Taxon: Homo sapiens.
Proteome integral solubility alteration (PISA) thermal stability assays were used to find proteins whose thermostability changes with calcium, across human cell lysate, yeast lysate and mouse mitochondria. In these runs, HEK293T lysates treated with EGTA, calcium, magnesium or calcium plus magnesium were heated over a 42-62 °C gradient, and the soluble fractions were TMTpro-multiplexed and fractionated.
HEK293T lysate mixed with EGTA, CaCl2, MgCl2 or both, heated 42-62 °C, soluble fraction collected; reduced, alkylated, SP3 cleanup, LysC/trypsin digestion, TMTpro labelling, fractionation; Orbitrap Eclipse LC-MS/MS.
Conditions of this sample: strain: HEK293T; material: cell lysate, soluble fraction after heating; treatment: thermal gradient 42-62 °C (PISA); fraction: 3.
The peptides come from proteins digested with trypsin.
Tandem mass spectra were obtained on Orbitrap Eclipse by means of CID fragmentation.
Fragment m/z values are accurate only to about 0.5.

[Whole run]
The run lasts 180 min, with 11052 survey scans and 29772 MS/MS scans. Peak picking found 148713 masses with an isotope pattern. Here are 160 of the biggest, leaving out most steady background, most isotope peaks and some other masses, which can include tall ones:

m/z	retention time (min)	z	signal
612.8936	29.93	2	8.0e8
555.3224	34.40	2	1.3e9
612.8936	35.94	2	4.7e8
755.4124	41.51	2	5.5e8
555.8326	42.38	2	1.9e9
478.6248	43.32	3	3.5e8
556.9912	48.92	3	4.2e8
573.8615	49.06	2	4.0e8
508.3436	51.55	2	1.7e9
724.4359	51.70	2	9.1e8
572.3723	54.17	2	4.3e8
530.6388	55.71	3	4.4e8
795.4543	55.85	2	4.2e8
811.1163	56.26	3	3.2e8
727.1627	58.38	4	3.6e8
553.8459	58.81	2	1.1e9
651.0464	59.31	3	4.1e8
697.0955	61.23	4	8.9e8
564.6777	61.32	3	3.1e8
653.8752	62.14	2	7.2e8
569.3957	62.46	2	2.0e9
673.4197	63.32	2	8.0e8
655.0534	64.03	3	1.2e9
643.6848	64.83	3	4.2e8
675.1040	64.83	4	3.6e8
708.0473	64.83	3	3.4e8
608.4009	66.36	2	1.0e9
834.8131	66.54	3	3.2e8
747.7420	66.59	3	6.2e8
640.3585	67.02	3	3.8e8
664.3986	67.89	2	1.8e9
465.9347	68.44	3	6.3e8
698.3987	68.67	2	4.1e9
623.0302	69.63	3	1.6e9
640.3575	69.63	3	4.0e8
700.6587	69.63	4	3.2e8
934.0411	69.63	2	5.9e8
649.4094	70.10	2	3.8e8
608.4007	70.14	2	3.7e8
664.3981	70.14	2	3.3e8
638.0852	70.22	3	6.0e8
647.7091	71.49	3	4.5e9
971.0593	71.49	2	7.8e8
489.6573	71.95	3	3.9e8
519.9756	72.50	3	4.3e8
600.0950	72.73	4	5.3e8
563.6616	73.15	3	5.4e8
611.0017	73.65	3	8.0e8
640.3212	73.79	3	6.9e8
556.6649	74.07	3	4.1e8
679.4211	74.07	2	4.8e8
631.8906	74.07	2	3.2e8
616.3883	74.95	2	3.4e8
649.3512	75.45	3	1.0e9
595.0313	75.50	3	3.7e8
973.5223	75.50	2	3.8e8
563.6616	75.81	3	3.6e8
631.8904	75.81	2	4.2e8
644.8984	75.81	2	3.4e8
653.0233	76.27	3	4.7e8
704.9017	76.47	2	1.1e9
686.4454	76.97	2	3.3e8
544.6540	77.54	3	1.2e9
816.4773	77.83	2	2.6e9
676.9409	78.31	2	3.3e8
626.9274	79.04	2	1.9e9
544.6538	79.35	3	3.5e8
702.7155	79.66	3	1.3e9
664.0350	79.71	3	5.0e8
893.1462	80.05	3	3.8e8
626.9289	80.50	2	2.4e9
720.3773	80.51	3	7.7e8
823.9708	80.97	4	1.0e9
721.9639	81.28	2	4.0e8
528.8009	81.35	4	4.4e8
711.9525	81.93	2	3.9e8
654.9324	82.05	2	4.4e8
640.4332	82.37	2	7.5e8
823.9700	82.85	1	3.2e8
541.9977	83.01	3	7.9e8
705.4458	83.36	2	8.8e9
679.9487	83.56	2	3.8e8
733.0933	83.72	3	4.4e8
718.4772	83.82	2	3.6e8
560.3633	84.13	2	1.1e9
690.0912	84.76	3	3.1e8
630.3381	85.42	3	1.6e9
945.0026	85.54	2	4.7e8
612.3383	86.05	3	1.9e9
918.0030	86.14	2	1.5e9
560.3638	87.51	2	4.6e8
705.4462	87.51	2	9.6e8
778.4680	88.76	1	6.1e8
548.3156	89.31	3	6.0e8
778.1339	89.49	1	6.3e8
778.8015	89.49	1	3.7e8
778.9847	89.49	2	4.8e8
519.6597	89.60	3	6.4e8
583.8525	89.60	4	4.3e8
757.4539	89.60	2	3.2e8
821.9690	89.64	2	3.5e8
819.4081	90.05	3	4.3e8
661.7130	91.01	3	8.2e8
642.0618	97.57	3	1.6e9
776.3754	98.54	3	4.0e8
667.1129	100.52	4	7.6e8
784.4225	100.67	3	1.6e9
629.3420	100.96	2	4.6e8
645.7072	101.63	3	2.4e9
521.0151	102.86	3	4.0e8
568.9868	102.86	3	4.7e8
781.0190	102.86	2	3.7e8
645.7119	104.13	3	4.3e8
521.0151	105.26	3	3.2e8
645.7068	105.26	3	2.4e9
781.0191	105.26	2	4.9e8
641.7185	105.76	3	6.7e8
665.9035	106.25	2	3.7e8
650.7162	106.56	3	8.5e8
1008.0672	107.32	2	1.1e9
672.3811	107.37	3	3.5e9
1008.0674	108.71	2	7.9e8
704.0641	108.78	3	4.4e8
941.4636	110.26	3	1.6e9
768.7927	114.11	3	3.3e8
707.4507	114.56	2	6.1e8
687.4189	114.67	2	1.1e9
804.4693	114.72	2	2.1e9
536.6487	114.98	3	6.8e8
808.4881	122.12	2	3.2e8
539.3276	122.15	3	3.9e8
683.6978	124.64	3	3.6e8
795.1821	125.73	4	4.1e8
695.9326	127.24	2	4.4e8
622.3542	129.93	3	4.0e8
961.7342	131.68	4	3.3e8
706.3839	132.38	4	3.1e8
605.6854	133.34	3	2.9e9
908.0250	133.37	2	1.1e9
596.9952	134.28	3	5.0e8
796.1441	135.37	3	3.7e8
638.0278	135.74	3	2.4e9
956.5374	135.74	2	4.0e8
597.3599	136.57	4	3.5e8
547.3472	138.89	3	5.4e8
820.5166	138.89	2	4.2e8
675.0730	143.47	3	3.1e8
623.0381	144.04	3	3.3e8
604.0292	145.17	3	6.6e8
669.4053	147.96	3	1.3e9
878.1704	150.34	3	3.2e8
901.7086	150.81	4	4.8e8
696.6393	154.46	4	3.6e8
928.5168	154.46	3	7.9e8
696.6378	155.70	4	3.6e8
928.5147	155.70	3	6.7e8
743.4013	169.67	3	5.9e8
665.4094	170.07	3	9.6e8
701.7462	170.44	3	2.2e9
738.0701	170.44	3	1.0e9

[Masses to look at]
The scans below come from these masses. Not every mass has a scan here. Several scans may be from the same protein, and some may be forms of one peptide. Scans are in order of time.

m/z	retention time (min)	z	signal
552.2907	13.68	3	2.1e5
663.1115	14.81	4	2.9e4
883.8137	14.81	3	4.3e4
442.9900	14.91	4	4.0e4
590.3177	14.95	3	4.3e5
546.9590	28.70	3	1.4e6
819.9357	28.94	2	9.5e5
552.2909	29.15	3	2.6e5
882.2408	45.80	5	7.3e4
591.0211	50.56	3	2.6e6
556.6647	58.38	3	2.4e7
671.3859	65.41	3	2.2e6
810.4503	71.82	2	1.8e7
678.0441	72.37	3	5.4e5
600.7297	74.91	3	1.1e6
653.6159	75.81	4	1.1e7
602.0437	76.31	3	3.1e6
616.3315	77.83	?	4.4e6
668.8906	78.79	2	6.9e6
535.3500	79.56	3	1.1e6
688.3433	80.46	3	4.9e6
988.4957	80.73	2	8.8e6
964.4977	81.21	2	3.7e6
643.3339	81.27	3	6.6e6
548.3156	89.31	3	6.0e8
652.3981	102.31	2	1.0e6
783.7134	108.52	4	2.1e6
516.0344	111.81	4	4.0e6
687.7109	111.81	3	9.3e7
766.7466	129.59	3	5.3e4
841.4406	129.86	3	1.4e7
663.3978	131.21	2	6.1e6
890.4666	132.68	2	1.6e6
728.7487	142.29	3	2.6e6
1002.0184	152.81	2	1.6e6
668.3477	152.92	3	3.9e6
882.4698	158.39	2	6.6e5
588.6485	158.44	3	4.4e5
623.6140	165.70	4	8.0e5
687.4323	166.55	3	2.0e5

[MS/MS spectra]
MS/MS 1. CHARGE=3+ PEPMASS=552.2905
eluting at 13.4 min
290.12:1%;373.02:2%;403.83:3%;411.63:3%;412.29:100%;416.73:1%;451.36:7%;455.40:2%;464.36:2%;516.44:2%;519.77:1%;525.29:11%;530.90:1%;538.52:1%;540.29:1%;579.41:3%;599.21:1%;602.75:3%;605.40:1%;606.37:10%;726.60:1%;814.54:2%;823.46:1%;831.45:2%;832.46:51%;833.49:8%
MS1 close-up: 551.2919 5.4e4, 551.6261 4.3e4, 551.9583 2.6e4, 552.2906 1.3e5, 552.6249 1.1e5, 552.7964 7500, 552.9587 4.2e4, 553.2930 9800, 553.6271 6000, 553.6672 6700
Best hit: (tmtpro)-DGEPEPM(ox)QK(tmtpro)
Confidence: 99%
Protein: Retinoblastoma-binding protein 5 (RBBP5, Q15291)
Peak assignments:
  451.36 y1
  579.41 y2
  823.46 y4
  412.29 y4++
  525.29 y6++
  606.37 b3
  832.46 b5
  602.75 b8++
  516.44 y6-H2O++
  833.49 b5 isotope

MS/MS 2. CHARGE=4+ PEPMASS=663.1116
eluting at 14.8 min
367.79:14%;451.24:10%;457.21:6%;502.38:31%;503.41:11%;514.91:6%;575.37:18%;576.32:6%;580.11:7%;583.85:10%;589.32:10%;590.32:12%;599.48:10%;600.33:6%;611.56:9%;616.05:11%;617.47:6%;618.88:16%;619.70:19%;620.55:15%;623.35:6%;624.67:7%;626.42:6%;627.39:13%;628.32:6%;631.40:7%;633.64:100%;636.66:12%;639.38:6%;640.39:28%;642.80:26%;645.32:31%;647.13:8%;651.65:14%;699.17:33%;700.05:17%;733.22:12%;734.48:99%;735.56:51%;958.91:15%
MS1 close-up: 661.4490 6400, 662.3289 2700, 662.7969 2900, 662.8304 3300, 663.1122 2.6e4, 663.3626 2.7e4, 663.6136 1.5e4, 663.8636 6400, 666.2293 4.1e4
Best hit: (tmtpro)-SGNANSSSSAAASSK(tmtpro)PGEK(tmtpro)
Confidence: 90%
Protein: Transcription factor SOX-4 (SOX4, Q06945)
Peak assignments:
  451.24 y1
  734.48 y4
  367.79 y4++
  627.39 y6++
  619.70 b11++
  699.17 b13++
  958.91 b15++
  735.56 y4 isotope

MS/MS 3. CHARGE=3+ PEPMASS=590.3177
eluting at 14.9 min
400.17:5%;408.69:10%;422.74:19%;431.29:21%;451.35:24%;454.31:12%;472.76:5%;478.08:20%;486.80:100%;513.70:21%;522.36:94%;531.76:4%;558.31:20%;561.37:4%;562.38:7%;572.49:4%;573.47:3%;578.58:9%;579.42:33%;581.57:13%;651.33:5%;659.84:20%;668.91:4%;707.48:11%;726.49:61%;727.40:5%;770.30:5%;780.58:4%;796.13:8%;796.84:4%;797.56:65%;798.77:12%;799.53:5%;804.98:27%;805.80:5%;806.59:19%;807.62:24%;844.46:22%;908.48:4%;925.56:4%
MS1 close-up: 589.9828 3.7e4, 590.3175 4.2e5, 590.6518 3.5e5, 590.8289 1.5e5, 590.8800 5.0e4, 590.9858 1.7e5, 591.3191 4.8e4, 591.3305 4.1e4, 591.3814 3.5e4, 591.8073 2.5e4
Best hit: (tmtpro)-QC(cam)NHQAFQK(tmtpro)
Confidence: 99%
Protein: ATP-dependent (S)-NAD(P)H-hydrate dehydratase (NAXD, Q8IW45)
Peak assignments:
  451.35 y1
  579.42 y2
  726.49 y3
  797.56 y4
  925.56 y5
  531.76 y6++
  668.91 y8++
  707.48 b3
  844.46 b4
  422.74 b4++
  486.80 b5++
  522.36 b6++
  659.84 b8++
  561.37 y2-H2O
  562.38 y2-NH3
  727.40 y3 isotope

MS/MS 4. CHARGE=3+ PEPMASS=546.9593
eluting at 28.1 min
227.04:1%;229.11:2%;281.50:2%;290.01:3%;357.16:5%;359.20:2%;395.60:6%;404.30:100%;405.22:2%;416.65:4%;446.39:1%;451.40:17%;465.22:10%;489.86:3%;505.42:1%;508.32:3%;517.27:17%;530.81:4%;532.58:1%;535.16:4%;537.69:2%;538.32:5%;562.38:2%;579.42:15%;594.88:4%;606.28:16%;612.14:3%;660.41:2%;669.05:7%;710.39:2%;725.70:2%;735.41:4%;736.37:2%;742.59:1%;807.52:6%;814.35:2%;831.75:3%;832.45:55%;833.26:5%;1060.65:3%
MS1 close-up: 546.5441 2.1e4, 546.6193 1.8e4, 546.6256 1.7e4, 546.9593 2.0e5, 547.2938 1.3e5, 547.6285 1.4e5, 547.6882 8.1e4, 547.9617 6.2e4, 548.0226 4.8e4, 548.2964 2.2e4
Compared with scan 1, this peptide measures about 15.99 Da lighter. Shared peaks include that scan's b3, b5, y1 and y2. Moved by the same mass, divided by the ion's charge: scan 1's b8++ to 594.88, y4 to 807.52, y4++ to 404.30, y6++ to 517.27.
Best hit: (tmtpro)-DGEPEPMQK(tmtpro)
Confidence: 99%
Protein: Retinoblastoma-binding protein 5 (RBBP5, Q15291)
Peak assignments:
  451.40 y1
  579.42 y2
  710.39 y3
  807.52 y4
  404.30 y4++
  517.27 y6++
  606.28 b3
  832.45 b5
  416.65 b5++
  465.22 b6++
  1060.65 b7
  530.81 b7++
  594.88 b8++
  508.32 y6-H2O++
  833.26 b5 isotope

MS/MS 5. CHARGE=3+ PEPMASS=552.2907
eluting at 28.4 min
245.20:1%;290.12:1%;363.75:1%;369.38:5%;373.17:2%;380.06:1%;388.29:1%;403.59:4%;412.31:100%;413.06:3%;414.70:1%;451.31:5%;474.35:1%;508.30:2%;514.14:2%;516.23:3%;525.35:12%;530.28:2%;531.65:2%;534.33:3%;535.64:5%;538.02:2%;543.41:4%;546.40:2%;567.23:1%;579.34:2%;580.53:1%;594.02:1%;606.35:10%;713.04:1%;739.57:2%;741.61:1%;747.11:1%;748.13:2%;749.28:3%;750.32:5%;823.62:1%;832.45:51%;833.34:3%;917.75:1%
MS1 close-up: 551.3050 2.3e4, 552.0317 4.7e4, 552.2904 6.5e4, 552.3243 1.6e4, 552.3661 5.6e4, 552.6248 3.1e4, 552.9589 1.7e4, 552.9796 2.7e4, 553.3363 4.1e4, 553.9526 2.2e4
Same precursor as scan 1, but 15 min later. The peaks in common include scan 1's b3, b5, y1, y4++ and y6++.
Best hit: (tmtpro)-DGEPEPM(ox)QK(tmtpro)
Confidence: 95%
Protein: Retinoblastoma-binding protein 5 (RBBP5, Q15291)
Peak assignments:
  451.31 y1
  412.31 y4++
  525.35 y6++
  606.35 b3
  832.45 b5
  516.23 y6-H2O++
  833.34 b5 isotope

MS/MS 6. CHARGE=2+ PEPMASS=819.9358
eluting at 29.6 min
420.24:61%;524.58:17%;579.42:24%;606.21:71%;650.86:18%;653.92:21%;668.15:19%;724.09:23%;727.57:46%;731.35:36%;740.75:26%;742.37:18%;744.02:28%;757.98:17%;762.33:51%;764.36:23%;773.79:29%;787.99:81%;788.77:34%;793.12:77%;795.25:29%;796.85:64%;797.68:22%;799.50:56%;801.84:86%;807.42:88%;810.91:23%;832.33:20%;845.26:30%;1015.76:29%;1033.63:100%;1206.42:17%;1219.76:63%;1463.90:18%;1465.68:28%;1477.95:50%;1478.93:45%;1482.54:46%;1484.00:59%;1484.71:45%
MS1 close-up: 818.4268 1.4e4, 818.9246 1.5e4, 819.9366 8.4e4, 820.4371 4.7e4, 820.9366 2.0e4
Same neutral mass as scan 4, in a different charge state, but 2 min later. Shared peaks include scan 4's b3, b5, y2 and y4.
Best hit: (tmtpro)-DGEPEPMQK(tmtpro)
Confidence: 95%
Protein: Retinoblastoma-binding protein 5 (RBBP5, Q15291)
Peak assignments:
  579.42 y2
  807.42 y4
  1033.63 y6
  1219.76 y8
  420.24 b1
  606.21 b3
  832.33 b5
  810.91 prec-H2O++

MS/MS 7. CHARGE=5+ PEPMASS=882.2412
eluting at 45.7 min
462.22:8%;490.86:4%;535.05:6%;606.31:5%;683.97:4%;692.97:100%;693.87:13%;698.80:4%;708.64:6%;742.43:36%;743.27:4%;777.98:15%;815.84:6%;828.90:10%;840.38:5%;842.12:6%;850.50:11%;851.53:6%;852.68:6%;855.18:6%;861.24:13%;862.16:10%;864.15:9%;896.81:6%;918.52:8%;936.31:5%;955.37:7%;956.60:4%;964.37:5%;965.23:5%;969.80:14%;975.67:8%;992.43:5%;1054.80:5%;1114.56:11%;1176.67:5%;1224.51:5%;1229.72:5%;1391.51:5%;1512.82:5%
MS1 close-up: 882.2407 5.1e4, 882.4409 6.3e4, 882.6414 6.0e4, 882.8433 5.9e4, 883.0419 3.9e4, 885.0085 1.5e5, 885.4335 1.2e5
Best hit: (tmtpro)-NAEQNGPVDGQGDNPGPQAAEQGTDTAVPSDSDK(tmtpro)K(tmtpro)
Confidence: 90%
Protein: Heat shock 70 kDa protein 4 (HSPA4, P34932)
Peak assignments:
  692.97 y7++
  742.43 y8++
  777.98 y9++
  828.90 y10++
  861.24 b5
  918.52 b6
  1114.56 b8
  1229.72 b9
  462.22 a2

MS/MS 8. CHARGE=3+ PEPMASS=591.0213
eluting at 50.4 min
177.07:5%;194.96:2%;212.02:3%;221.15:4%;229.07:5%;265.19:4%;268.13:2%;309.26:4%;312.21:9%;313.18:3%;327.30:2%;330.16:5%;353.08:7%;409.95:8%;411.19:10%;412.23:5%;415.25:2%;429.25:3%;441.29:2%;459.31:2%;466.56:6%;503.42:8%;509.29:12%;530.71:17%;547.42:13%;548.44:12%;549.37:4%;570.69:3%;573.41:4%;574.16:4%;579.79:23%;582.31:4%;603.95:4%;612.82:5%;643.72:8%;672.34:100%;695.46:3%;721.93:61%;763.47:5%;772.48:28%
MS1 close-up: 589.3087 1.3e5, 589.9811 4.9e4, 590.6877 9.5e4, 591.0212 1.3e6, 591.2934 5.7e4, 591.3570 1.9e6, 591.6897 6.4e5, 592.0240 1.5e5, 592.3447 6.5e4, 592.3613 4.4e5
Best hit: NNTVGLIQLNRPK(tmtpro)
Confidence: 99%
Protein: Enoyl-CoA hydratase, mitochondrial (ECHS1, P30084)
Peak assignments:
  530.71 y6++
  643.72 y8++
  672.34 y9++
  721.93 y10++
  772.48 y11++
  229.07 b2
  330.16 b3
  429.25 b4
  312.21 b3-H2O
  411.19 b4-H2O
  547.42 y12-H2O+++ or y12-NH3+++

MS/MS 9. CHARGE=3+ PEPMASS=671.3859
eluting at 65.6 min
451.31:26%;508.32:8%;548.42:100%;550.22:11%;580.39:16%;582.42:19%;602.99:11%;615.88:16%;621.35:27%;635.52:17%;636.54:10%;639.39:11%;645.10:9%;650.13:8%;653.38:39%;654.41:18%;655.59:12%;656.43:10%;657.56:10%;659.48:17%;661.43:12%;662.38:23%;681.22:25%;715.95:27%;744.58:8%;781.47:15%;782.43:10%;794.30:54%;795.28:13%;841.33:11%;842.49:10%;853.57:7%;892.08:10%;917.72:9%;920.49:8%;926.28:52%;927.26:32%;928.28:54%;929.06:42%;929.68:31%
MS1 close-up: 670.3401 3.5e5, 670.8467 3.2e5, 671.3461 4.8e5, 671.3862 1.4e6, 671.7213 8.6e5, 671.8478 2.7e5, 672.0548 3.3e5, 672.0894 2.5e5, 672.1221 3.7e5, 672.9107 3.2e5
Best hit: (tmtpro)-LREQLSQAEAMK(tmtpro)
Confidence: 99%
Protein: Kinesin-like protein KIF13A (KIF13A, Q9H1H9)
Peak assignments:
  451.31 y1
  582.42 y2
  653.38 y3
  853.57 y5
  580.39 b7++
  615.88 b8++
  715.95 b10++
  781.47 b11++
  654.41 y3 isotope

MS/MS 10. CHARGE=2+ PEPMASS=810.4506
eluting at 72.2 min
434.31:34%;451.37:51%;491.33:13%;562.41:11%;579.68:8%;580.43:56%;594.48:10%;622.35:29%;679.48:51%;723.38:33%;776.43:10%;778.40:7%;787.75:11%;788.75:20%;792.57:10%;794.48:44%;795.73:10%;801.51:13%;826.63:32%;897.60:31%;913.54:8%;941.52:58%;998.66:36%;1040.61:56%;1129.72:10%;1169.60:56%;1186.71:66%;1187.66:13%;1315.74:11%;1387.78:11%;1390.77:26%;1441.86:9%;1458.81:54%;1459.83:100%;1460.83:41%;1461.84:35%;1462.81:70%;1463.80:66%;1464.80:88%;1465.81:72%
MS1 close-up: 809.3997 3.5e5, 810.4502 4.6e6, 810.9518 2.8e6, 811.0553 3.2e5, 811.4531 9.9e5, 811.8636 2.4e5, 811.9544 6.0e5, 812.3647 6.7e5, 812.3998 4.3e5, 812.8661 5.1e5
Best hit: (tmtpro)-EGMTAFVEK(tmtpro)
Confidence: 99%
Protein: Enoyl-CoA hydratase, mitochondrial (ECHS1, P30084)
Peak assignments:
  451.37 y1
  580.43 y2
  679.48 y3
  826.63 y4
  897.60 y5
  998.66 y6
  1129.72 y7
  1186.71 y8
  434.31 b1
  491.33 b2
  622.35 b3
  723.38 b4
  794.48 b5
  941.52 b6
  1040.61 b7
  1169.60 b8
  562.41 y2-H2O
  776.43 b5-H2O
  913.54 a6
  801.51 prec-H2O++
  1187.66 y8 isotope

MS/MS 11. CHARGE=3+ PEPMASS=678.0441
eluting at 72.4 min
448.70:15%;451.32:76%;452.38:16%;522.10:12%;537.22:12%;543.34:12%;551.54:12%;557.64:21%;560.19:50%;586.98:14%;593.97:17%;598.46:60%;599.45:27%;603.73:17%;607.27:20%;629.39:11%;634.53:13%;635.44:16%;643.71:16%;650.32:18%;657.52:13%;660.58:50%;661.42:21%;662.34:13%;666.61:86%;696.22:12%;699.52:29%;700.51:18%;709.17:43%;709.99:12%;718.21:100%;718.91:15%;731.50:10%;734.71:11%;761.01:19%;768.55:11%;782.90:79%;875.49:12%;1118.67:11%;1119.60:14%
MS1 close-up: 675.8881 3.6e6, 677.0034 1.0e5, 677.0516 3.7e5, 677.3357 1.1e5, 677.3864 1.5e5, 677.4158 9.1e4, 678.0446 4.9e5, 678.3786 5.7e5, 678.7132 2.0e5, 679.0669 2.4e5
Best hit: (tmtpro)-ISLEQNESQTFK(tmtpro)
Confidence: 99%
Protein: Kinesin-like protein KIF13A (KIF13A, Q9H1H9)
Peak assignments:
  451.32 y1
  598.46 y2
  699.52 y3
  643.71 y8++
  875.49 b5
  1118.67 b7
  560.19 b7++
  603.73 b8++
  718.21 b10++
  709.17 b10-H2O++
  452.38 y1 isotope
  599.45 y2 isotope

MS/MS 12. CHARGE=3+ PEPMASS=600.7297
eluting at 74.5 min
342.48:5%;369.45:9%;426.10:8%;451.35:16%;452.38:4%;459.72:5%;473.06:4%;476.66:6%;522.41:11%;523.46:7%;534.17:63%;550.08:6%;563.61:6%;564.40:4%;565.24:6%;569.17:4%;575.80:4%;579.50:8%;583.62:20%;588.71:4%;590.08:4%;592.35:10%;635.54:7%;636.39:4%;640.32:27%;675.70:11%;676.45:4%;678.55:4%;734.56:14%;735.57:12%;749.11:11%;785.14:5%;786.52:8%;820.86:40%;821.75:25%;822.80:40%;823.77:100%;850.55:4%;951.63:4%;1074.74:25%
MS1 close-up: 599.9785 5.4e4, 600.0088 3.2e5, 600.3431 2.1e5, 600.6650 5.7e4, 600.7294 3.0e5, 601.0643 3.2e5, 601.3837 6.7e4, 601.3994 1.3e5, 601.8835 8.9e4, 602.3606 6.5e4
Best hit: (tmtpro)-K(tmtpro)ITDVLAK(tmtpro)
Confidence: 95%
Protein: Protein CMSS1 (CMSS1, Q9BQ75)
Peak assignments:
  451.35 y1
  522.41 y2
  635.54 y3
  734.56 y4
  369.45 b1++
  850.55 b2
  951.63 b3
  534.17 b4++
  583.62 b5++
  640.32 b6++
  675.70 b7++
  822.80 a2
  452.38 y1 isotope

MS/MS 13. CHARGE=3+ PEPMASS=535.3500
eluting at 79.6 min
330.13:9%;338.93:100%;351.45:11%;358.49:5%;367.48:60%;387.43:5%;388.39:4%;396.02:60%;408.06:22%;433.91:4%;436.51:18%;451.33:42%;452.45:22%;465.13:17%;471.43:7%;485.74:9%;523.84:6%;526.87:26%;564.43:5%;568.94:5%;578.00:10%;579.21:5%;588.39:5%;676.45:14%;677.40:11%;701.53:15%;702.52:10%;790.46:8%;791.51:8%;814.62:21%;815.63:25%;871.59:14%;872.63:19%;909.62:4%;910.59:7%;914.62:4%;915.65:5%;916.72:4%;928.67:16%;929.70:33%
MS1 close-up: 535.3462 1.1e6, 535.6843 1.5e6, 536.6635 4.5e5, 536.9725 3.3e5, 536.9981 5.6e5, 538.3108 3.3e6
Best hit: (tmtpro)-AVILIGGPQK(tmtpro)
Confidence: 99%
Protein: Mannose-1-phosphate guanylyltransferase regulatory subunit alpha (GMPPA, Q96IJ6)
Peak assignments:
  451.33 y1
  676.45 y3
  338.93 y3++
  367.48 y4++
  790.46 y5
  396.02 y5++
  588.39 b3
  701.53 b4
  351.45 b4++
  814.62 b5
  408.06 b5++
  871.59 b6
  436.51 b6++
  928.67 b7
  465.13 b7++
  910.59 b7-H2O

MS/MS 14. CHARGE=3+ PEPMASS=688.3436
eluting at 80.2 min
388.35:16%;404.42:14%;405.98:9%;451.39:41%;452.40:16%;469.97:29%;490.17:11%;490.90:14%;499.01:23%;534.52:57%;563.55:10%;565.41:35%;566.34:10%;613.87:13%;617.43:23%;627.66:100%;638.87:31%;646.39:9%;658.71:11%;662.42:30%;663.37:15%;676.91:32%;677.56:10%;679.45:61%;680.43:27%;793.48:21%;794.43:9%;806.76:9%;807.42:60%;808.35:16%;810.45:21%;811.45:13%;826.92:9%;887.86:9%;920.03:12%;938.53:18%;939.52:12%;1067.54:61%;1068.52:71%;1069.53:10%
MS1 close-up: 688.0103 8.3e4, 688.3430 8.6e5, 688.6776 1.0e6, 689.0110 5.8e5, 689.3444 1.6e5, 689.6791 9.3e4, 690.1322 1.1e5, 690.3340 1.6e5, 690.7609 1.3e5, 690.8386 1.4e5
Best hit: (tmtpro)-STNEAMEWMNNK(tmtpro)
Confidence: 99%
Protein: Heat shock 70 kDa protein 4 (HSPA4, P34932)
Peak assignments:
  451.39 y1
  565.41 y2
  679.45 y3
  810.45 y4
  405.98 y4++
  499.01 y5++
  563.55 y6++
  807.42 b5
  404.42 b5++
  938.53 b6
  469.97 b6++
  1067.54 b7
  534.52 b7++
  627.66 b8++
  806.76 b11++
  662.42 y3-NH3
  793.48 y4-NH3
  452.40 y1 isotope
  566.34 y2 isotope
  663.37 y3-NH3 isotope
  680.43 y3 isotope
  794.43 y4-NH3 isotope
  808.35 b5 isotope
  811.45 y4 isotope
  939.52 b6 isotope

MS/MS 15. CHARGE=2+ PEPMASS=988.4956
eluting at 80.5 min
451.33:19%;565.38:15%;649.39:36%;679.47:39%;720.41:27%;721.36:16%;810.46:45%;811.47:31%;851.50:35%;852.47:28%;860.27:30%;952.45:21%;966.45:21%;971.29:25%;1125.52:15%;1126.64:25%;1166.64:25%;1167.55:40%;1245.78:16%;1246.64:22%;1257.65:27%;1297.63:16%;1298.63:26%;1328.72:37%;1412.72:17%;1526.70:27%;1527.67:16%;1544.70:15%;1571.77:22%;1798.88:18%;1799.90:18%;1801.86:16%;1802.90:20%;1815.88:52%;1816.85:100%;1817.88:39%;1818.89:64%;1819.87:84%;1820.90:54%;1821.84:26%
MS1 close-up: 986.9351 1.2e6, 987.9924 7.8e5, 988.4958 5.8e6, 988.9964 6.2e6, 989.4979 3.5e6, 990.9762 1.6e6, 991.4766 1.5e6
Compared with scan 14, the neutral mass is about 87.03 Da lighter. Shared peaks include that scan's y1, y2, y3 and y4. Moved by the same mass: scan 14's b5 to 720.41 (b4 here), b6 to 851.50 (b5 here).
Best hit: (tmtpro)-TNEAMEWMNNK(tmtpro)
Confidence: 99%
Protein: Heat shock 70 kDa protein 4 (HSPA4, P34932)
Peak assignments:
  451.33 y1
  565.38 y2
  679.47 y3
  810.46 y4
  1125.52 y6
  649.39 b3
  720.41 b4
  851.50 b5
  1166.64 b7
  1297.63 b8
  721.36 b4 isotope

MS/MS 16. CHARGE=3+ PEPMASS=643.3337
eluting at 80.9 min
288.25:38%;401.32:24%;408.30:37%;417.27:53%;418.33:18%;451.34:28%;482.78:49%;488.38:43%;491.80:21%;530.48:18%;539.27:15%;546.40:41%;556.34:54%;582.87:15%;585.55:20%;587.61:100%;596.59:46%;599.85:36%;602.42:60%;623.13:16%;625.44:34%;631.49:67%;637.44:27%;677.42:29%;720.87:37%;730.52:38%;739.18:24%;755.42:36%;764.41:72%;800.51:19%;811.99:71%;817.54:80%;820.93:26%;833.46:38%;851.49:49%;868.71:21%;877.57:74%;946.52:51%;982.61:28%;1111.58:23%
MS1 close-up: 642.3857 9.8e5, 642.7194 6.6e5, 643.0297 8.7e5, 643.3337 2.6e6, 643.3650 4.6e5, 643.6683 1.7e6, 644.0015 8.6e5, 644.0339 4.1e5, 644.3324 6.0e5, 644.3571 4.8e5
Best hit: (tmtpro)-IQMSSMESQNSLLR
Confidence: 99%
Protein: TATA element modulatory factor (TMF1, P82094)
Peak assignments:
  288.25 y2
  401.32 y3
  488.38 y4
  602.42 y5
  730.52 y6
  817.54 y7
  946.52 y8
  539.27 y9++
  582.87 y10++
  546.40 b2
  677.42 b3
  851.49 b5
  982.61 b6
  491.80 b6++
  1111.58 b7
  556.34 b7++
  599.85 b8++
  720.87 b10++
  820.93 b12++
  877.57 b13++
  800.51 y7-NH3
  530.48 y9-H2O++
  833.46 b5-H2O
  811.99 b12-H2O++
  868.71 b13-H2O++
  764.41 b11++ or b4
  637.44 prec-H2O+++

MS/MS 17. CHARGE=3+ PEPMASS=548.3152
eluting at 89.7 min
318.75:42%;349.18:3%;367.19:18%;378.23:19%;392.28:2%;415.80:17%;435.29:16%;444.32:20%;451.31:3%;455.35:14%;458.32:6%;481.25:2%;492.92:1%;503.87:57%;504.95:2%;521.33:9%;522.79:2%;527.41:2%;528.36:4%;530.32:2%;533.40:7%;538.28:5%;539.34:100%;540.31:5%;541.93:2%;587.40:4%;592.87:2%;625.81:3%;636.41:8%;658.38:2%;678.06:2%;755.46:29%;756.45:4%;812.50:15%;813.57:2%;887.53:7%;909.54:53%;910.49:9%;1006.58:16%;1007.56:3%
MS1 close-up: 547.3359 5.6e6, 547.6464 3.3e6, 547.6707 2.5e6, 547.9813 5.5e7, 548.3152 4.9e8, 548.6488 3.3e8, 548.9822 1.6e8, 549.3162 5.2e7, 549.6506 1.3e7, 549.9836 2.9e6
Best hit: (tmtpro)-SFPPPGPAEGLLR as its M+1 isotope
Confidence: 90%
Protein: Methylosome subunit pICln (CLNS1A, P54105)
Peak assignments:
  458.32 y4
  587.40 y5
  658.38 y6
  755.46 y7
  378.23 y7++
  812.50 y8
  909.54 y9
  455.35 y9++
  1006.58 y10
  503.87 y10++
  625.81 y12++
  392.28 b1
  539.34 b2
  636.41 b3
  318.75 b3++
  367.19 b4++
  415.80 b5++
  887.53 b6
  444.32 b6++
  528.36 b8++
  592.87 b9++
  521.33 b2-H2O
  435.29 b6-H2O++
  540.31 b2 isotope
  756.45 y7 isotope
  813.57 y8 isotope
  910.49 y9 isotope
  1007.56 y10 isotope

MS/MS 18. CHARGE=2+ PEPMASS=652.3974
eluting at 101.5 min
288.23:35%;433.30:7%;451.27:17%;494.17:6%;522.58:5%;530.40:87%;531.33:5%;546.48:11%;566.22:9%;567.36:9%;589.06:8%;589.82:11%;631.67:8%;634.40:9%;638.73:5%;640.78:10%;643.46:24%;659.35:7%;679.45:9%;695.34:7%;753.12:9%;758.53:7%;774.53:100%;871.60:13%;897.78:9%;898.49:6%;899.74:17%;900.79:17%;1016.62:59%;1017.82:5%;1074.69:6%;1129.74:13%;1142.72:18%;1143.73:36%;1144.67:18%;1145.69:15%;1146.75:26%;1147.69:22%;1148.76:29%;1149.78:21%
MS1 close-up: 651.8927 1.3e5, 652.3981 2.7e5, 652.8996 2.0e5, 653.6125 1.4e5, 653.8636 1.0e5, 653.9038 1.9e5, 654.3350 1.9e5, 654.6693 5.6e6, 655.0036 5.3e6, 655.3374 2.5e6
Best hit: (tmtpro)-QLLDLELR
Confidence: 99%
Protein: Cysteine sulfinic acid decarboxylase (CSAD, Q9Y600)
Peak assignments:
  288.23 y2
  530.40 y4
  758.53 y6
  871.60 y7
  433.30 b1
  546.48 b2
  659.35 b3
  774.53 b4
  1016.62 b6
  1129.74 b7
  631.67 a3
  643.46 prec-H2O++
  531.33 y4 isotope
  1017.82 b6 isotope

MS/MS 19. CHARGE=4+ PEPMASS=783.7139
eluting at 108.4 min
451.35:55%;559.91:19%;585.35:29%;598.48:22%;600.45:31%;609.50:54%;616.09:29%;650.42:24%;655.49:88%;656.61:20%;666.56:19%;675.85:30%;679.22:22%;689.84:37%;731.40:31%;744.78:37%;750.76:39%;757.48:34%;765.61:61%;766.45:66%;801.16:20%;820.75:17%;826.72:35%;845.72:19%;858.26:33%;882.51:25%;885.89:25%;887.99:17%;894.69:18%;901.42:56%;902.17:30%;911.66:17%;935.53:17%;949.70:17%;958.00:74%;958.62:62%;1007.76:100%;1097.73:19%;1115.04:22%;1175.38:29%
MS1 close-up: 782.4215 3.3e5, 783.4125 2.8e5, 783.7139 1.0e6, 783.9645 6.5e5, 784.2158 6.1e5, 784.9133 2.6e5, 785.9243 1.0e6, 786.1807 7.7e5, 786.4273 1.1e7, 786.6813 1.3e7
Best hit: SIGAAAK(tmtpro)SQVISNAK(tmtpro)NTVQGFK(tmtpro)
Confidence: 99%
Protein: Heat shock 70 kDa protein 4 (HSPA4, P34932)
Peak assignments:
  451.35 y1
  598.48 y2
  655.49 y3
  882.51 y5
  1097.73 y7
  801.16 y9++
  858.26 y10++
  901.42 y11++
  958.00 y12++
  1007.76 y13++
  1115.04 y15++
  887.99 y16+++
  911.66 y17+++
  935.53 y18+++
  559.91 b9++
  609.50 b10++
  766.45 b13++
  679.22 b15+++
  1175.38 b18++
  826.72 b19+++
  845.72 b20+++
  894.69 b21+++
  765.61 y8++ or y4-H2O
  656.61 y3 isotope

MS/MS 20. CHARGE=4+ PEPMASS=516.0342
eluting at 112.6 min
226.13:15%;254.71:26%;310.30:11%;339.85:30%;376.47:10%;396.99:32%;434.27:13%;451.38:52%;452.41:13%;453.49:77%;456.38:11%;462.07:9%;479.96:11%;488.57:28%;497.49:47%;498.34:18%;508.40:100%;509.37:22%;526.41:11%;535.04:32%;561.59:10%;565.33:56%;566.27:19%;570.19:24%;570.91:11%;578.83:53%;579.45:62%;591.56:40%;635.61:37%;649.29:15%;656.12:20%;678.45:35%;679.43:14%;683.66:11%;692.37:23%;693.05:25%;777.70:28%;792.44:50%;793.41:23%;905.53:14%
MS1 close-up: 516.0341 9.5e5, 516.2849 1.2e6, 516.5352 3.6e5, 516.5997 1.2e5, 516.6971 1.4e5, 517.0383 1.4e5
Best hit: (tmtpro)-EMLNLYIENEGK(tmtpro)
Confidence: 99%
Protein: Heat shock 70 kDa protein 4 (HSPA4, P34932)
Peak assignments:
  451.38 y1
  508.40 y2
  254.71 y2++
  376.47 y4++
  497.49 y6++
  578.83 y7++
  635.61 y8++
  692.37 y9++
  434.27 b1
  565.33 b2
  678.45 b3
  792.44 b4
  905.53 b5
  535.04 b6++
  591.56 b7++
  656.12 b8++
  777.70 b10++
  452.41 y1 isotope
  509.37 y2 isotope
  566.27 b2 isotope
  679.43 b3 isotope
  793.41 b4 isotope

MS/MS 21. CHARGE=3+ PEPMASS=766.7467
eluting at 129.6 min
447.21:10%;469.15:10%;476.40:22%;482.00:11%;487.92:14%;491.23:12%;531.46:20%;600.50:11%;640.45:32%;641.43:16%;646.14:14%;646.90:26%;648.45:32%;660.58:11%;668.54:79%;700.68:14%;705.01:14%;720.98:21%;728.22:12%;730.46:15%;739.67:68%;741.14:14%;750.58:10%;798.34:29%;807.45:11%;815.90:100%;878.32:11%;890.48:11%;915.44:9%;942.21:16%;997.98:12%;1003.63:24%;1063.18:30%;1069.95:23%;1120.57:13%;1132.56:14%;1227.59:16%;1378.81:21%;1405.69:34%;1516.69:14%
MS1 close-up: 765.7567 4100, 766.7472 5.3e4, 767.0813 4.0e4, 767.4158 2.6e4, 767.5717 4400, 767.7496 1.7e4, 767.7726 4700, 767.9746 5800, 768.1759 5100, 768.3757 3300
Best hit: (tmtpro)-LIHPQLC(cam)ELC(cam)IEALER
Confidence: 99%
Protein: BLOC-3 complex member HPS1 (HPS1, Q92902)
Peak assignments:
  730.46 y6
  890.48 y7
  1003.63 y8
  1132.56 y9
  646.90 y10++
  1405.69 y11
  815.90 y13++
  531.46 b2
  668.54 b3
  447.21 b5++
  648.45 b8++
  705.01 b9++
  997.98 b14++
  640.45 a3

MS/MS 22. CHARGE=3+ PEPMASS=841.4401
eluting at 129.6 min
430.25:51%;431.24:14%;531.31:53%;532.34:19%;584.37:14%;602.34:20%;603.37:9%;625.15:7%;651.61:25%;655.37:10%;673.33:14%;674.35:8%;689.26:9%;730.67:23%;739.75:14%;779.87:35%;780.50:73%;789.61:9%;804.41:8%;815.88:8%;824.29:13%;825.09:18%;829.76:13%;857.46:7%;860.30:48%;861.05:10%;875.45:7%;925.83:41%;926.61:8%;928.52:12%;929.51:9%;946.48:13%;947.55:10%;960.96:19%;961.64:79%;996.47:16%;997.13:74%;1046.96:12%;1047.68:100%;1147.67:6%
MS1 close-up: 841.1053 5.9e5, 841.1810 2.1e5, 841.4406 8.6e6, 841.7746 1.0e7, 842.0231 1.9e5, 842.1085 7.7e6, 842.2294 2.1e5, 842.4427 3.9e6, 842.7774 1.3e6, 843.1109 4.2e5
Best hit: (tmtpro)-TDTSPVLETAGTVAAMAATPSAR
Confidence: 90%
Protein: Pseudouridylate synthase TRUB1 (TRUB1, Q8WWH5)
Peak assignments:
  430.25 y4
  531.31 y5
  602.34 y6
  673.33 y7
  804.41 y8
  875.45 y9
  946.48 y10
  1147.67 b8
  689.26 b11++
  739.75 b12++
  860.30 b15++
  925.83 b16++
  960.96 b17++
  996.47 b18++
  1046.96 b19++
  584.37 y6-H2O
  655.37 y7-H2O
  857.46 y9-H2O
  928.52 y10-H2O
  779.87 b13-H2O++
  431.24 y4 isotope
  532.34 y5 isotope
  603.37 y6 isotope
  674.35 y7 isotope
  929.51 y10-H2O isotope
  947.55 y10 isotope

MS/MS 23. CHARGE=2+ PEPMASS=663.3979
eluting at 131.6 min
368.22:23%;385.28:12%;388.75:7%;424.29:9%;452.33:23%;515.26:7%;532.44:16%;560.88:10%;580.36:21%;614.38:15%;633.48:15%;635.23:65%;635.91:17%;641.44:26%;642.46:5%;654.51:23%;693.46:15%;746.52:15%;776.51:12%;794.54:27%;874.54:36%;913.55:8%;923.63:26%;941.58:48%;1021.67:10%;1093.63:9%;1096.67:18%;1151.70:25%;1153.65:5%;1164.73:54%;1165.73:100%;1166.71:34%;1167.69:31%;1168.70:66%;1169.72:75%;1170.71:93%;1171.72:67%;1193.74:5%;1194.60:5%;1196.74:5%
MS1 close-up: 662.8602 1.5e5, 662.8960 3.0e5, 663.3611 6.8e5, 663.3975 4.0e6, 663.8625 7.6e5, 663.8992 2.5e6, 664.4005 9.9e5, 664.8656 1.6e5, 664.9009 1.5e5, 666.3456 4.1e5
Best hit: (tmtpro)-FQLTFPLR
Confidence: 99%
Protein: Neuronal pentraxin-1 (NPTX1, Q15818)
Peak assignments:
  385.28 y3
  532.44 y4
  633.48 y5
  746.52 y6
  874.54 y7
  452.33 b1
  580.36 b2
  693.46 b3
  794.54 b4
  941.58 b5
  1151.70 b7
  368.22 y3-NH3
  515.26 y4-NH3
  776.51 b4-H2O
  923.63 b5-H2O
  1021.67 b6-NH3
  424.29 a1
  913.55 a5
  654.51 prec-H2O++

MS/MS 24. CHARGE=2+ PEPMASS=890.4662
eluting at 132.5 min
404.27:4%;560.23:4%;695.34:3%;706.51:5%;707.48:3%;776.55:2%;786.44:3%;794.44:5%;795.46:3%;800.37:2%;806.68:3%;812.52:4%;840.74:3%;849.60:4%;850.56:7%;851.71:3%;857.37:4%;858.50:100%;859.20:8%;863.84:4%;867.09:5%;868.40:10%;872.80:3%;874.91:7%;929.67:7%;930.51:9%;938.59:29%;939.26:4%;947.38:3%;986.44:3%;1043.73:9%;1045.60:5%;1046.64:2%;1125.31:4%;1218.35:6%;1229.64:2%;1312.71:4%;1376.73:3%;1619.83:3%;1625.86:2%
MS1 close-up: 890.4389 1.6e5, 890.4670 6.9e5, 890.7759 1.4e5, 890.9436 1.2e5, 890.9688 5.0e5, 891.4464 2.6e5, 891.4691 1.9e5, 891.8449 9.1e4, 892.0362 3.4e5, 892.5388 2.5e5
Best hit: (tmtpro)-VM(ox)ALDIFSSYTGR
Confidence: 90%
Protein: Multiple PDZ domain protein (MPDZ, O75970)
Peak assignments:
  930.51 y8
  1045.60 y9
  1229.64 y11
  1376.73 y12
  404.27 b1
  850.56 b5
  800.37 y7-NH3
  851.71 b5 isotope
  1046.64 y9 isotope

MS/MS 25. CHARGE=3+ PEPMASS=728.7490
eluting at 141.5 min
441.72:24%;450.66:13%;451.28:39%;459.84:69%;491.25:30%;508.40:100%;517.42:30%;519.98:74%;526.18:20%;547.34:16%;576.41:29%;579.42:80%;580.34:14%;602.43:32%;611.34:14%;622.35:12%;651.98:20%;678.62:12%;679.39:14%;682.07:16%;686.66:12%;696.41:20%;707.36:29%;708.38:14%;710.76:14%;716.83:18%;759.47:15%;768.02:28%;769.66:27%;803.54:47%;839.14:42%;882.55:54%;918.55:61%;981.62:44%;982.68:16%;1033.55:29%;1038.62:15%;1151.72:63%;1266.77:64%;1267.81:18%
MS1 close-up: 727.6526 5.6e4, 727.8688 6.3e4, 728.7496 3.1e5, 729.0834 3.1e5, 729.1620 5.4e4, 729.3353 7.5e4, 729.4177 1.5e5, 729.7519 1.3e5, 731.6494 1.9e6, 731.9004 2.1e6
Best hit: (tmtpro)-MSVFIVGIDPNGAAGK(tmtpro)
Confidence: 99%
Protein: Multiple PDZ domain protein (MPDZ, O75970)
Peak assignments:
  451.28 y1
  508.40 y2
  579.42 y3
  707.36 y5
  918.55 y7
  459.84 y7++
  1033.55 y8
  517.42 y8++
  602.43 y10++
  651.98 y11++
  622.35 b3
  882.55 b5
  981.62 b6
  1038.62 b7
  519.98 b7++
  1151.72 b8
  576.41 b8++
  1266.77 b9
  768.02 b12++
  839.14 b14++
  803.54 b13++ or y6-H2O
  580.34 y3 isotope
  982.68 b6 isotope
  1267.81 b9 isotope

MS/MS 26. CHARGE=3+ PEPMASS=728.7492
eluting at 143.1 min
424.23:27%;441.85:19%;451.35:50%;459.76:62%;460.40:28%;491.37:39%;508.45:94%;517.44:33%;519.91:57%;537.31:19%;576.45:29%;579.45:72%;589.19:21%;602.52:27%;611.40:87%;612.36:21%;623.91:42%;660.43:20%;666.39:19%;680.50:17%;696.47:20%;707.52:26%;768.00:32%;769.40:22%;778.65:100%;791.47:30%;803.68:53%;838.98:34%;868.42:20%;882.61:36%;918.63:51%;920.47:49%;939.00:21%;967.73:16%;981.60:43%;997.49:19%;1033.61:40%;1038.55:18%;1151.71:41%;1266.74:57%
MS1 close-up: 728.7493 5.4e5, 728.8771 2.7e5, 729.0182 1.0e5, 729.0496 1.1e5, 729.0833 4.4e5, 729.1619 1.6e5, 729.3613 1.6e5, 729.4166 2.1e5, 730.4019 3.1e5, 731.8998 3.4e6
The same precursor as scan 25, but 2 min later. The peaks in common include that scan's y1, y2, y3, y5, y7, y8, y8++ and y10++.
Best hit: (tmtpro)-MSVFIVGIDPNGAAGK(tmtpro)
Confidence: 99%
Protein: Multiple PDZ domain protein (MPDZ, O75970)
Peak assignments:
  451.35 y1
  508.45 y2
  579.45 y3
  707.52 y5
  918.63 y7
  1033.61 y8
  517.44 y8++
  602.52 y10++
  769.40 b4
  882.61 b5
  441.85 b5++
  981.60 b6
  1038.55 b7
  1151.71 b8
  576.45 b8++
  1266.74 b9
  768.00 b12++
  803.68 b13++
  838.98 b14++
  491.37 y2-NH3 or b6++

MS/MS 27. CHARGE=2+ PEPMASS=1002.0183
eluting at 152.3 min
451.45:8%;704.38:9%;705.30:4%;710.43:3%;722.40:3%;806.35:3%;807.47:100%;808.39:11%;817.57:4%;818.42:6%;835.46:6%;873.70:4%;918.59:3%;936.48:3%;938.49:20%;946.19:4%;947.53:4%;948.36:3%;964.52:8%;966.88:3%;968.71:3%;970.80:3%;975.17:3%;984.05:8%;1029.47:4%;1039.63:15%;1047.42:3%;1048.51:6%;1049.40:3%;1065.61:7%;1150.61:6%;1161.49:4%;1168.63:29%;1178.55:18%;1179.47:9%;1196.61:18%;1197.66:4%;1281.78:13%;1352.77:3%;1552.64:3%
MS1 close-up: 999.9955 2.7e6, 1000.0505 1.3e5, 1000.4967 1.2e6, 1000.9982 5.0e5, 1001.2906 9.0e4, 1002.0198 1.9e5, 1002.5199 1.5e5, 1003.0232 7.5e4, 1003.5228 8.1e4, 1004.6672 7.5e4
Best hit: EFLFNAIETMPC(cam)VK(tmtpro)
Confidence: 99%
Protein: Ribonucleoside-diphosphate reductase subunit M2 (RRM2, P31350)
Peak assignments:
  451.45 y1
  710.43 y3
  807.47 y4
  938.49 y5
  1039.63 y6
  1168.63 y7
  1281.78 y8
  1352.77 y9
  722.40 b6
  835.46 b7
  964.52 b8
  1065.61 b9
  1196.61 b10
  1552.64 b13
  1150.61 y7-H2O
  704.38 b6-H2O
  817.57 b7-H2O
  818.42 b7-NH3
  947.53 b8-NH3
  1048.51 b9-NH3
  1178.55 b10-H2O
  936.48 a8
  808.39 y4 isotope
  948.36 b8-NH3 isotope
  1049.40 b9-NH3 isotope
  1179.47 b10-H2O isotope
  1197.66 b10 isotope

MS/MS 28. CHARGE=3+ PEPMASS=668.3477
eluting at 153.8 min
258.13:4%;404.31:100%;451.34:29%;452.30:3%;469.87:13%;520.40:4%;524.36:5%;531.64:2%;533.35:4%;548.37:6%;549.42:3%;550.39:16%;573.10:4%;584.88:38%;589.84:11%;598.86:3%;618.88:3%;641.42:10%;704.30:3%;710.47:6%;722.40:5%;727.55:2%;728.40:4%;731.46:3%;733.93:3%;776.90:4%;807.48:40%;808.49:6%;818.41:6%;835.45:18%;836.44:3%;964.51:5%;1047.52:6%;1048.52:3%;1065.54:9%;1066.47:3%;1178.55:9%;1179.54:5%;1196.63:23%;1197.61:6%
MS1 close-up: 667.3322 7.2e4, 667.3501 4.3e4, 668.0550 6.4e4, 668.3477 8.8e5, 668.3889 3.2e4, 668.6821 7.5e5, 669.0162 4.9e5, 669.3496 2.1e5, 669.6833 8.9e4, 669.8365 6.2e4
The same neutral mass as scan 27, in a different charge state, but 2 min later. Recurring here: scan 27's b6, b7, b8, b9, b10, y1, y3 and y4.
Best hit: EFLFNAIETMPC(cam)VK(tmtpro)
Confidence: 99%
Protein: Ribonucleoside-diphosphate reductase subunit M2 (RRM2, P31350)
Peak assignments:
  451.34 y1
  550.39 y2
  710.47 y3
  807.48 y4
  404.31 y4++
  469.87 y5++
  520.40 y6++
  584.88 y7++
  641.42 y8++
  733.93 y10++
  722.40 b6
  835.45 b7
  964.51 b8
  1065.54 b9
  1196.63 b10
  598.86 b10++
  727.55 b12++
  776.90 b13++
  704.30 b6-H2O
  818.41 b7-NH3
  1047.52 b9-H2O
  524.36 b9-H2O++
  1178.55 b10-H2O
  589.84 b10-H2O++
  452.30 y1 isotope
  808.49 y4 isotope
  836.44 b7 isotope
  1066.47 b9 isotope
  1197.61 b10 isotope

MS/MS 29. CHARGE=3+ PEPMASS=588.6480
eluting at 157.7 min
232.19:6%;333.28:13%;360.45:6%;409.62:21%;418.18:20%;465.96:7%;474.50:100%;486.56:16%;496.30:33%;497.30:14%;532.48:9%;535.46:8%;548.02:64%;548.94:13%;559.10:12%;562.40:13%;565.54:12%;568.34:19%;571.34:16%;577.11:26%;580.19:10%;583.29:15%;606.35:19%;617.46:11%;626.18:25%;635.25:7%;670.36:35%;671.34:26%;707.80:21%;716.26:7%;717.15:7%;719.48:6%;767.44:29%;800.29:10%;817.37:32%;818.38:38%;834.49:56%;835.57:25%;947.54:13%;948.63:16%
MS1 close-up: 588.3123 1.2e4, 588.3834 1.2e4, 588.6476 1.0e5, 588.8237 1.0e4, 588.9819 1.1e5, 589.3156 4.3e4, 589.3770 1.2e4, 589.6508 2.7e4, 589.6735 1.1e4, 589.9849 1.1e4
Best hit: (tmtpro)-VMALDIFSSYTGR
Confidence: 99%
Protein: Multiple PDZ domain protein (MPDZ, O75970)
Peak assignments:
  232.19 y2
  333.28 y3
  496.30 y4
  583.29 y5
  670.36 y6
  817.37 y7
  409.62 y7++
  580.19 y10++
  535.46 b2
  606.35 b3
  719.48 b4
  360.45 b4++
  834.49 b5
  947.54 b6
  474.50 b6++
  548.02 b7++
  716.26 b10++
  497.30 y4 isotope
  835.57 b5 isotope

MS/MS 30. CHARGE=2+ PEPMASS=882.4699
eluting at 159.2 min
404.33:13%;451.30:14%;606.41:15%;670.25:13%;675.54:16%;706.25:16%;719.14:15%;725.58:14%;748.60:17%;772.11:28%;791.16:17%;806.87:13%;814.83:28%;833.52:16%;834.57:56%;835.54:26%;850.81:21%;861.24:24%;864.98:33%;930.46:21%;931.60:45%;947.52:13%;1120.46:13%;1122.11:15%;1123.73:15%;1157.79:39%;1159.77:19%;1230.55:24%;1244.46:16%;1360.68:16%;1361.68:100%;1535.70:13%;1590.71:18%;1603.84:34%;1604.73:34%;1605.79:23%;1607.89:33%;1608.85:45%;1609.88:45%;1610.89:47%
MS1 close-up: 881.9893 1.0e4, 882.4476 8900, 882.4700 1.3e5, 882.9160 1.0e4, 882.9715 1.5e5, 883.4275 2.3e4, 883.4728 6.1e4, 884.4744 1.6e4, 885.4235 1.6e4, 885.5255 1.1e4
Same neutral mass as scan 29, at another charge, but 2 min later. The peaks in common include that scan's b3, b5, b6 and y6.
Best hit: (tmtpro)-VMALDIFSSYTGR
Confidence: 90%
Protein: Multiple PDZ domain protein (MPDZ, O75970)
Peak assignments:
  670.25 y6
  930.46 y8
  1360.68 y12
  404.33 b1
  606.41 b3
  834.57 b5
  947.52 b6
  835.54 b5 isotope

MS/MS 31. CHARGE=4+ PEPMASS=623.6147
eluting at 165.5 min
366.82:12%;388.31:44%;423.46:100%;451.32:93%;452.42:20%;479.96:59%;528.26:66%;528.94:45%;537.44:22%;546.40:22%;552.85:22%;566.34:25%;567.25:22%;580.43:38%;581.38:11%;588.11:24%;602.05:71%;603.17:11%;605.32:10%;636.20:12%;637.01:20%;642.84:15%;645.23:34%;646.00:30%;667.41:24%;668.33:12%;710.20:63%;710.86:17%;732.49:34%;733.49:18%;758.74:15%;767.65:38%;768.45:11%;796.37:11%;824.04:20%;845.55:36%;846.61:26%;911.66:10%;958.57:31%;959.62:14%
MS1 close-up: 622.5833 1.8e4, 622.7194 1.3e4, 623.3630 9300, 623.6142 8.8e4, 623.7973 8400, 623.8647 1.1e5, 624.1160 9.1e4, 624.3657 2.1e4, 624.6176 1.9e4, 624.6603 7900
Best hit: (tmtpro)-LQWLLDESFK(tmtpro)GDK(tmtpro)
Confidence: 99%
Protein: Endoplasmic reticulum aminopeptidase 1 (ERAP1, Q9NZ08)
Peak assignments:
  451.32 y1
  566.34 y2
  710.20 y7++
  767.65 y8++
  824.04 y9++
  546.40 b2
  732.49 b3
  845.55 b4
  958.57 b5
  537.44 b6++
  605.32 y3-H2O
  602.05 b7++ or y5++
  645.23 b8++ or y6++
  452.42 y1 isotope
  733.49 b3 isotope
  959.62 b5 isotope

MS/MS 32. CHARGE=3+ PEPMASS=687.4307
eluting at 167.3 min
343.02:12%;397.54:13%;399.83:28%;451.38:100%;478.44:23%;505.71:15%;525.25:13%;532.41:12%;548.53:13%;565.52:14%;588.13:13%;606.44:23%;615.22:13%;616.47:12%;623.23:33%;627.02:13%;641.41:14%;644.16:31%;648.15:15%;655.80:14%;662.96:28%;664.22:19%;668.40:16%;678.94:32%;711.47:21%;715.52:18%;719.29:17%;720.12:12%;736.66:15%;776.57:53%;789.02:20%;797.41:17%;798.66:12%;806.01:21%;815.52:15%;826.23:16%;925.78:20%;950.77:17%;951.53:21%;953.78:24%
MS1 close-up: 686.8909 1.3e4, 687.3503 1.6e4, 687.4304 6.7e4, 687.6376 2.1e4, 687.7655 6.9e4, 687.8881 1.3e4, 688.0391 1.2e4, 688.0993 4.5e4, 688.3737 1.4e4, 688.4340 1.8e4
Best hit: IPAEVLILNSIVLPHK(tmtpro)
Confidence: 99%
Protein: Mannose-1-phosphate guanylyltransferase regulatory subunit alpha (GMPPA, Q96IJ6)
Peak assignments:
  451.38 y1
  399.83 y4++
  606.44 y8++
  662.96 y9++
  925.78 y14++
  623.23 b6 or b12-H2O++

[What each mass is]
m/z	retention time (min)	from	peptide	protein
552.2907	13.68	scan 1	(tmtpro)-DGEPEPM(ox)QK(tmtpro)	RBBP5
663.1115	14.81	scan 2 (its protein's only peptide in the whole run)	(tmtpro)-SGNANSSSSAAASSK(tmtpro)PGEK(tmtpro)	SOX4 (rests on one peptide)
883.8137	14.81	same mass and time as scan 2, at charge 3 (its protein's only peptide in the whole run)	(tmtpro)-SGNANSSSSAAASSK(tmtpro)PGEK(tmtpro)	SOX4 (rests on one peptide)
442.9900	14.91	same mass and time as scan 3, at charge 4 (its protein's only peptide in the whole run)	(tmtpro)-QC(cam)NHQAFQK(tmtpro)	NAXD (rests on one peptide)
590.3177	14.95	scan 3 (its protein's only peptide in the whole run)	(tmtpro)-QC(cam)NHQAFQK(tmtpro)	NAXD (rests on one peptide)
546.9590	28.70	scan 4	(tmtpro)-DGEPEPMQK(tmtpro)	RBBP5
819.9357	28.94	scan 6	(tmtpro)-DGEPEPMQK(tmtpro)	RBBP5
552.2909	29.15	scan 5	(tmtpro)-DGEPEPM(ox)QK(tmtpro)	RBBP5
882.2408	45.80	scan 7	(tmtpro)-NAEQNGPVDGQGDNPGPQAAEQGTDTAVPSDSDK(tmtpro)K(tmtpro)	HSPA4
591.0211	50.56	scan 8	NNTVGLIQLNRPK(tmtpro)	ECHS1
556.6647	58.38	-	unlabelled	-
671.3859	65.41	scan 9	(tmtpro)-LREQLSQAEAMK(tmtpro)	KIF13A
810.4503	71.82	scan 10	(tmtpro)-EGMTAFVEK(tmtpro)	ECHS1
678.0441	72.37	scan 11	(tmtpro)-ISLEQNESQTFK(tmtpro)	KIF13A
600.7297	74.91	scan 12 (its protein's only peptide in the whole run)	(tmtpro)-K(tmtpro)ITDVLAK(tmtpro)	CMSS1 (rests on one peptide)
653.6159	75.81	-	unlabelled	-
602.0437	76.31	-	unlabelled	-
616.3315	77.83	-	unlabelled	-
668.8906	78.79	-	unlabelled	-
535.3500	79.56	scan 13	(tmtpro)-AVILIGGPQK(tmtpro)	GMPPA
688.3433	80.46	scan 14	(tmtpro)-STNEAMEWMNNK(tmtpro)	HSPA4
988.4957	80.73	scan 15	(tmtpro)-TNEAMEWMNNK(tmtpro)	HSPA4
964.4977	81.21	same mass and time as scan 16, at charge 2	(tmtpro)-IQMSSMESQNSLLR	TMF1
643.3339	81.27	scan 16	(tmtpro)-IQMSSMESQNSLLR	TMF1
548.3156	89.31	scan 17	(tmtpro)-SFPPPGPAEGLLR as its M+1 isotope	CLNS1A
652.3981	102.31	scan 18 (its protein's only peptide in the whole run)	(tmtpro)-QLLDLELR	CSAD (rests on one peptide)
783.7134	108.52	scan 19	SIGAAAK(tmtpro)SQVISNAK(tmtpro)NTVQGFK(tmtpro)	HSPA4
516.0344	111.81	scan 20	(tmtpro)-EMLNLYIENEGK(tmtpro)	HSPA4
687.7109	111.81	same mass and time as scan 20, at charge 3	(tmtpro)-EMLNLYIENEGK(tmtpro)	HSPA4
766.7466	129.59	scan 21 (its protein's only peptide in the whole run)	(tmtpro)-LIHPQLC(cam)ELC(cam)IEALER	HPS1 (rests on one peptide)
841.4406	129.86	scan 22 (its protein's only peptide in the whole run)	(tmtpro)-TDTSPVLETAGTVAAMAATPSAR	TRUB1 (rests on one peptide)
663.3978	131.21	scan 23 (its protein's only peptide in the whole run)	(tmtpro)-FQLTFPLR	NPTX1 (rests on one peptide)
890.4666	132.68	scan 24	(tmtpro)-VM(ox)ALDIFSSYTGR	MPDZ
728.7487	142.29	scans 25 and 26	(tmtpro)-MSVFIVGIDPNGAAGK(tmtpro)	MPDZ
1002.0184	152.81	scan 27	EFLFNAIETMPC(cam)VK(tmtpro)	RRM2
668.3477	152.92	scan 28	EFLFNAIETMPC(cam)VK(tmtpro)	RRM2
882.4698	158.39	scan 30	(tmtpro)-VMALDIFSSYTGR	MPDZ
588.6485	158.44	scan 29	(tmtpro)-VMALDIFSSYTGR	MPDZ
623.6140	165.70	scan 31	(tmtpro)-LQWLLDESFK(tmtpro)GDK(tmtpro)	ERAP1
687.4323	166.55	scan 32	IPAEVLILNSIVLPHK(tmtpro)	GMPPA

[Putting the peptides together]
- Scans 7, 14, 15, 19 and 20: 5 peptides of Heat shock 70 kDa protein 4 (HSPA4, P34932). These scans cover residues 47-68, 592-603, 737-748 and 799-833 of its 840 residues.
- Scans 8 and 10: 2 peptides of Enoyl-CoA hydratase, mitochondrial (ECHS1, P30084). These scans cover residues 44-56 and 274-282 of its 290 residues.
- Scans 9 and 11: 2 peptides of Kinesin-like protein KIF13A (KIF13A, Q9H1H9). These scans cover residues 133-144 and 377-388 of its 1805 residues.
- Scans 13 and 32: 2 peptides of Mannose-1-phosphate guanylyltransferase regulatory subunit alpha (GMPPA, Q96IJ6). These scans cover residues 4-13 and 393-408 of its 420 residues.
- Scans 24, 25, 26, 29 and 30: 2 peptides of Multiple PDZ domain protein (MPDZ, O75970). These scans cover residues 1108-1120 and 1373-1388 of its 2070 residues.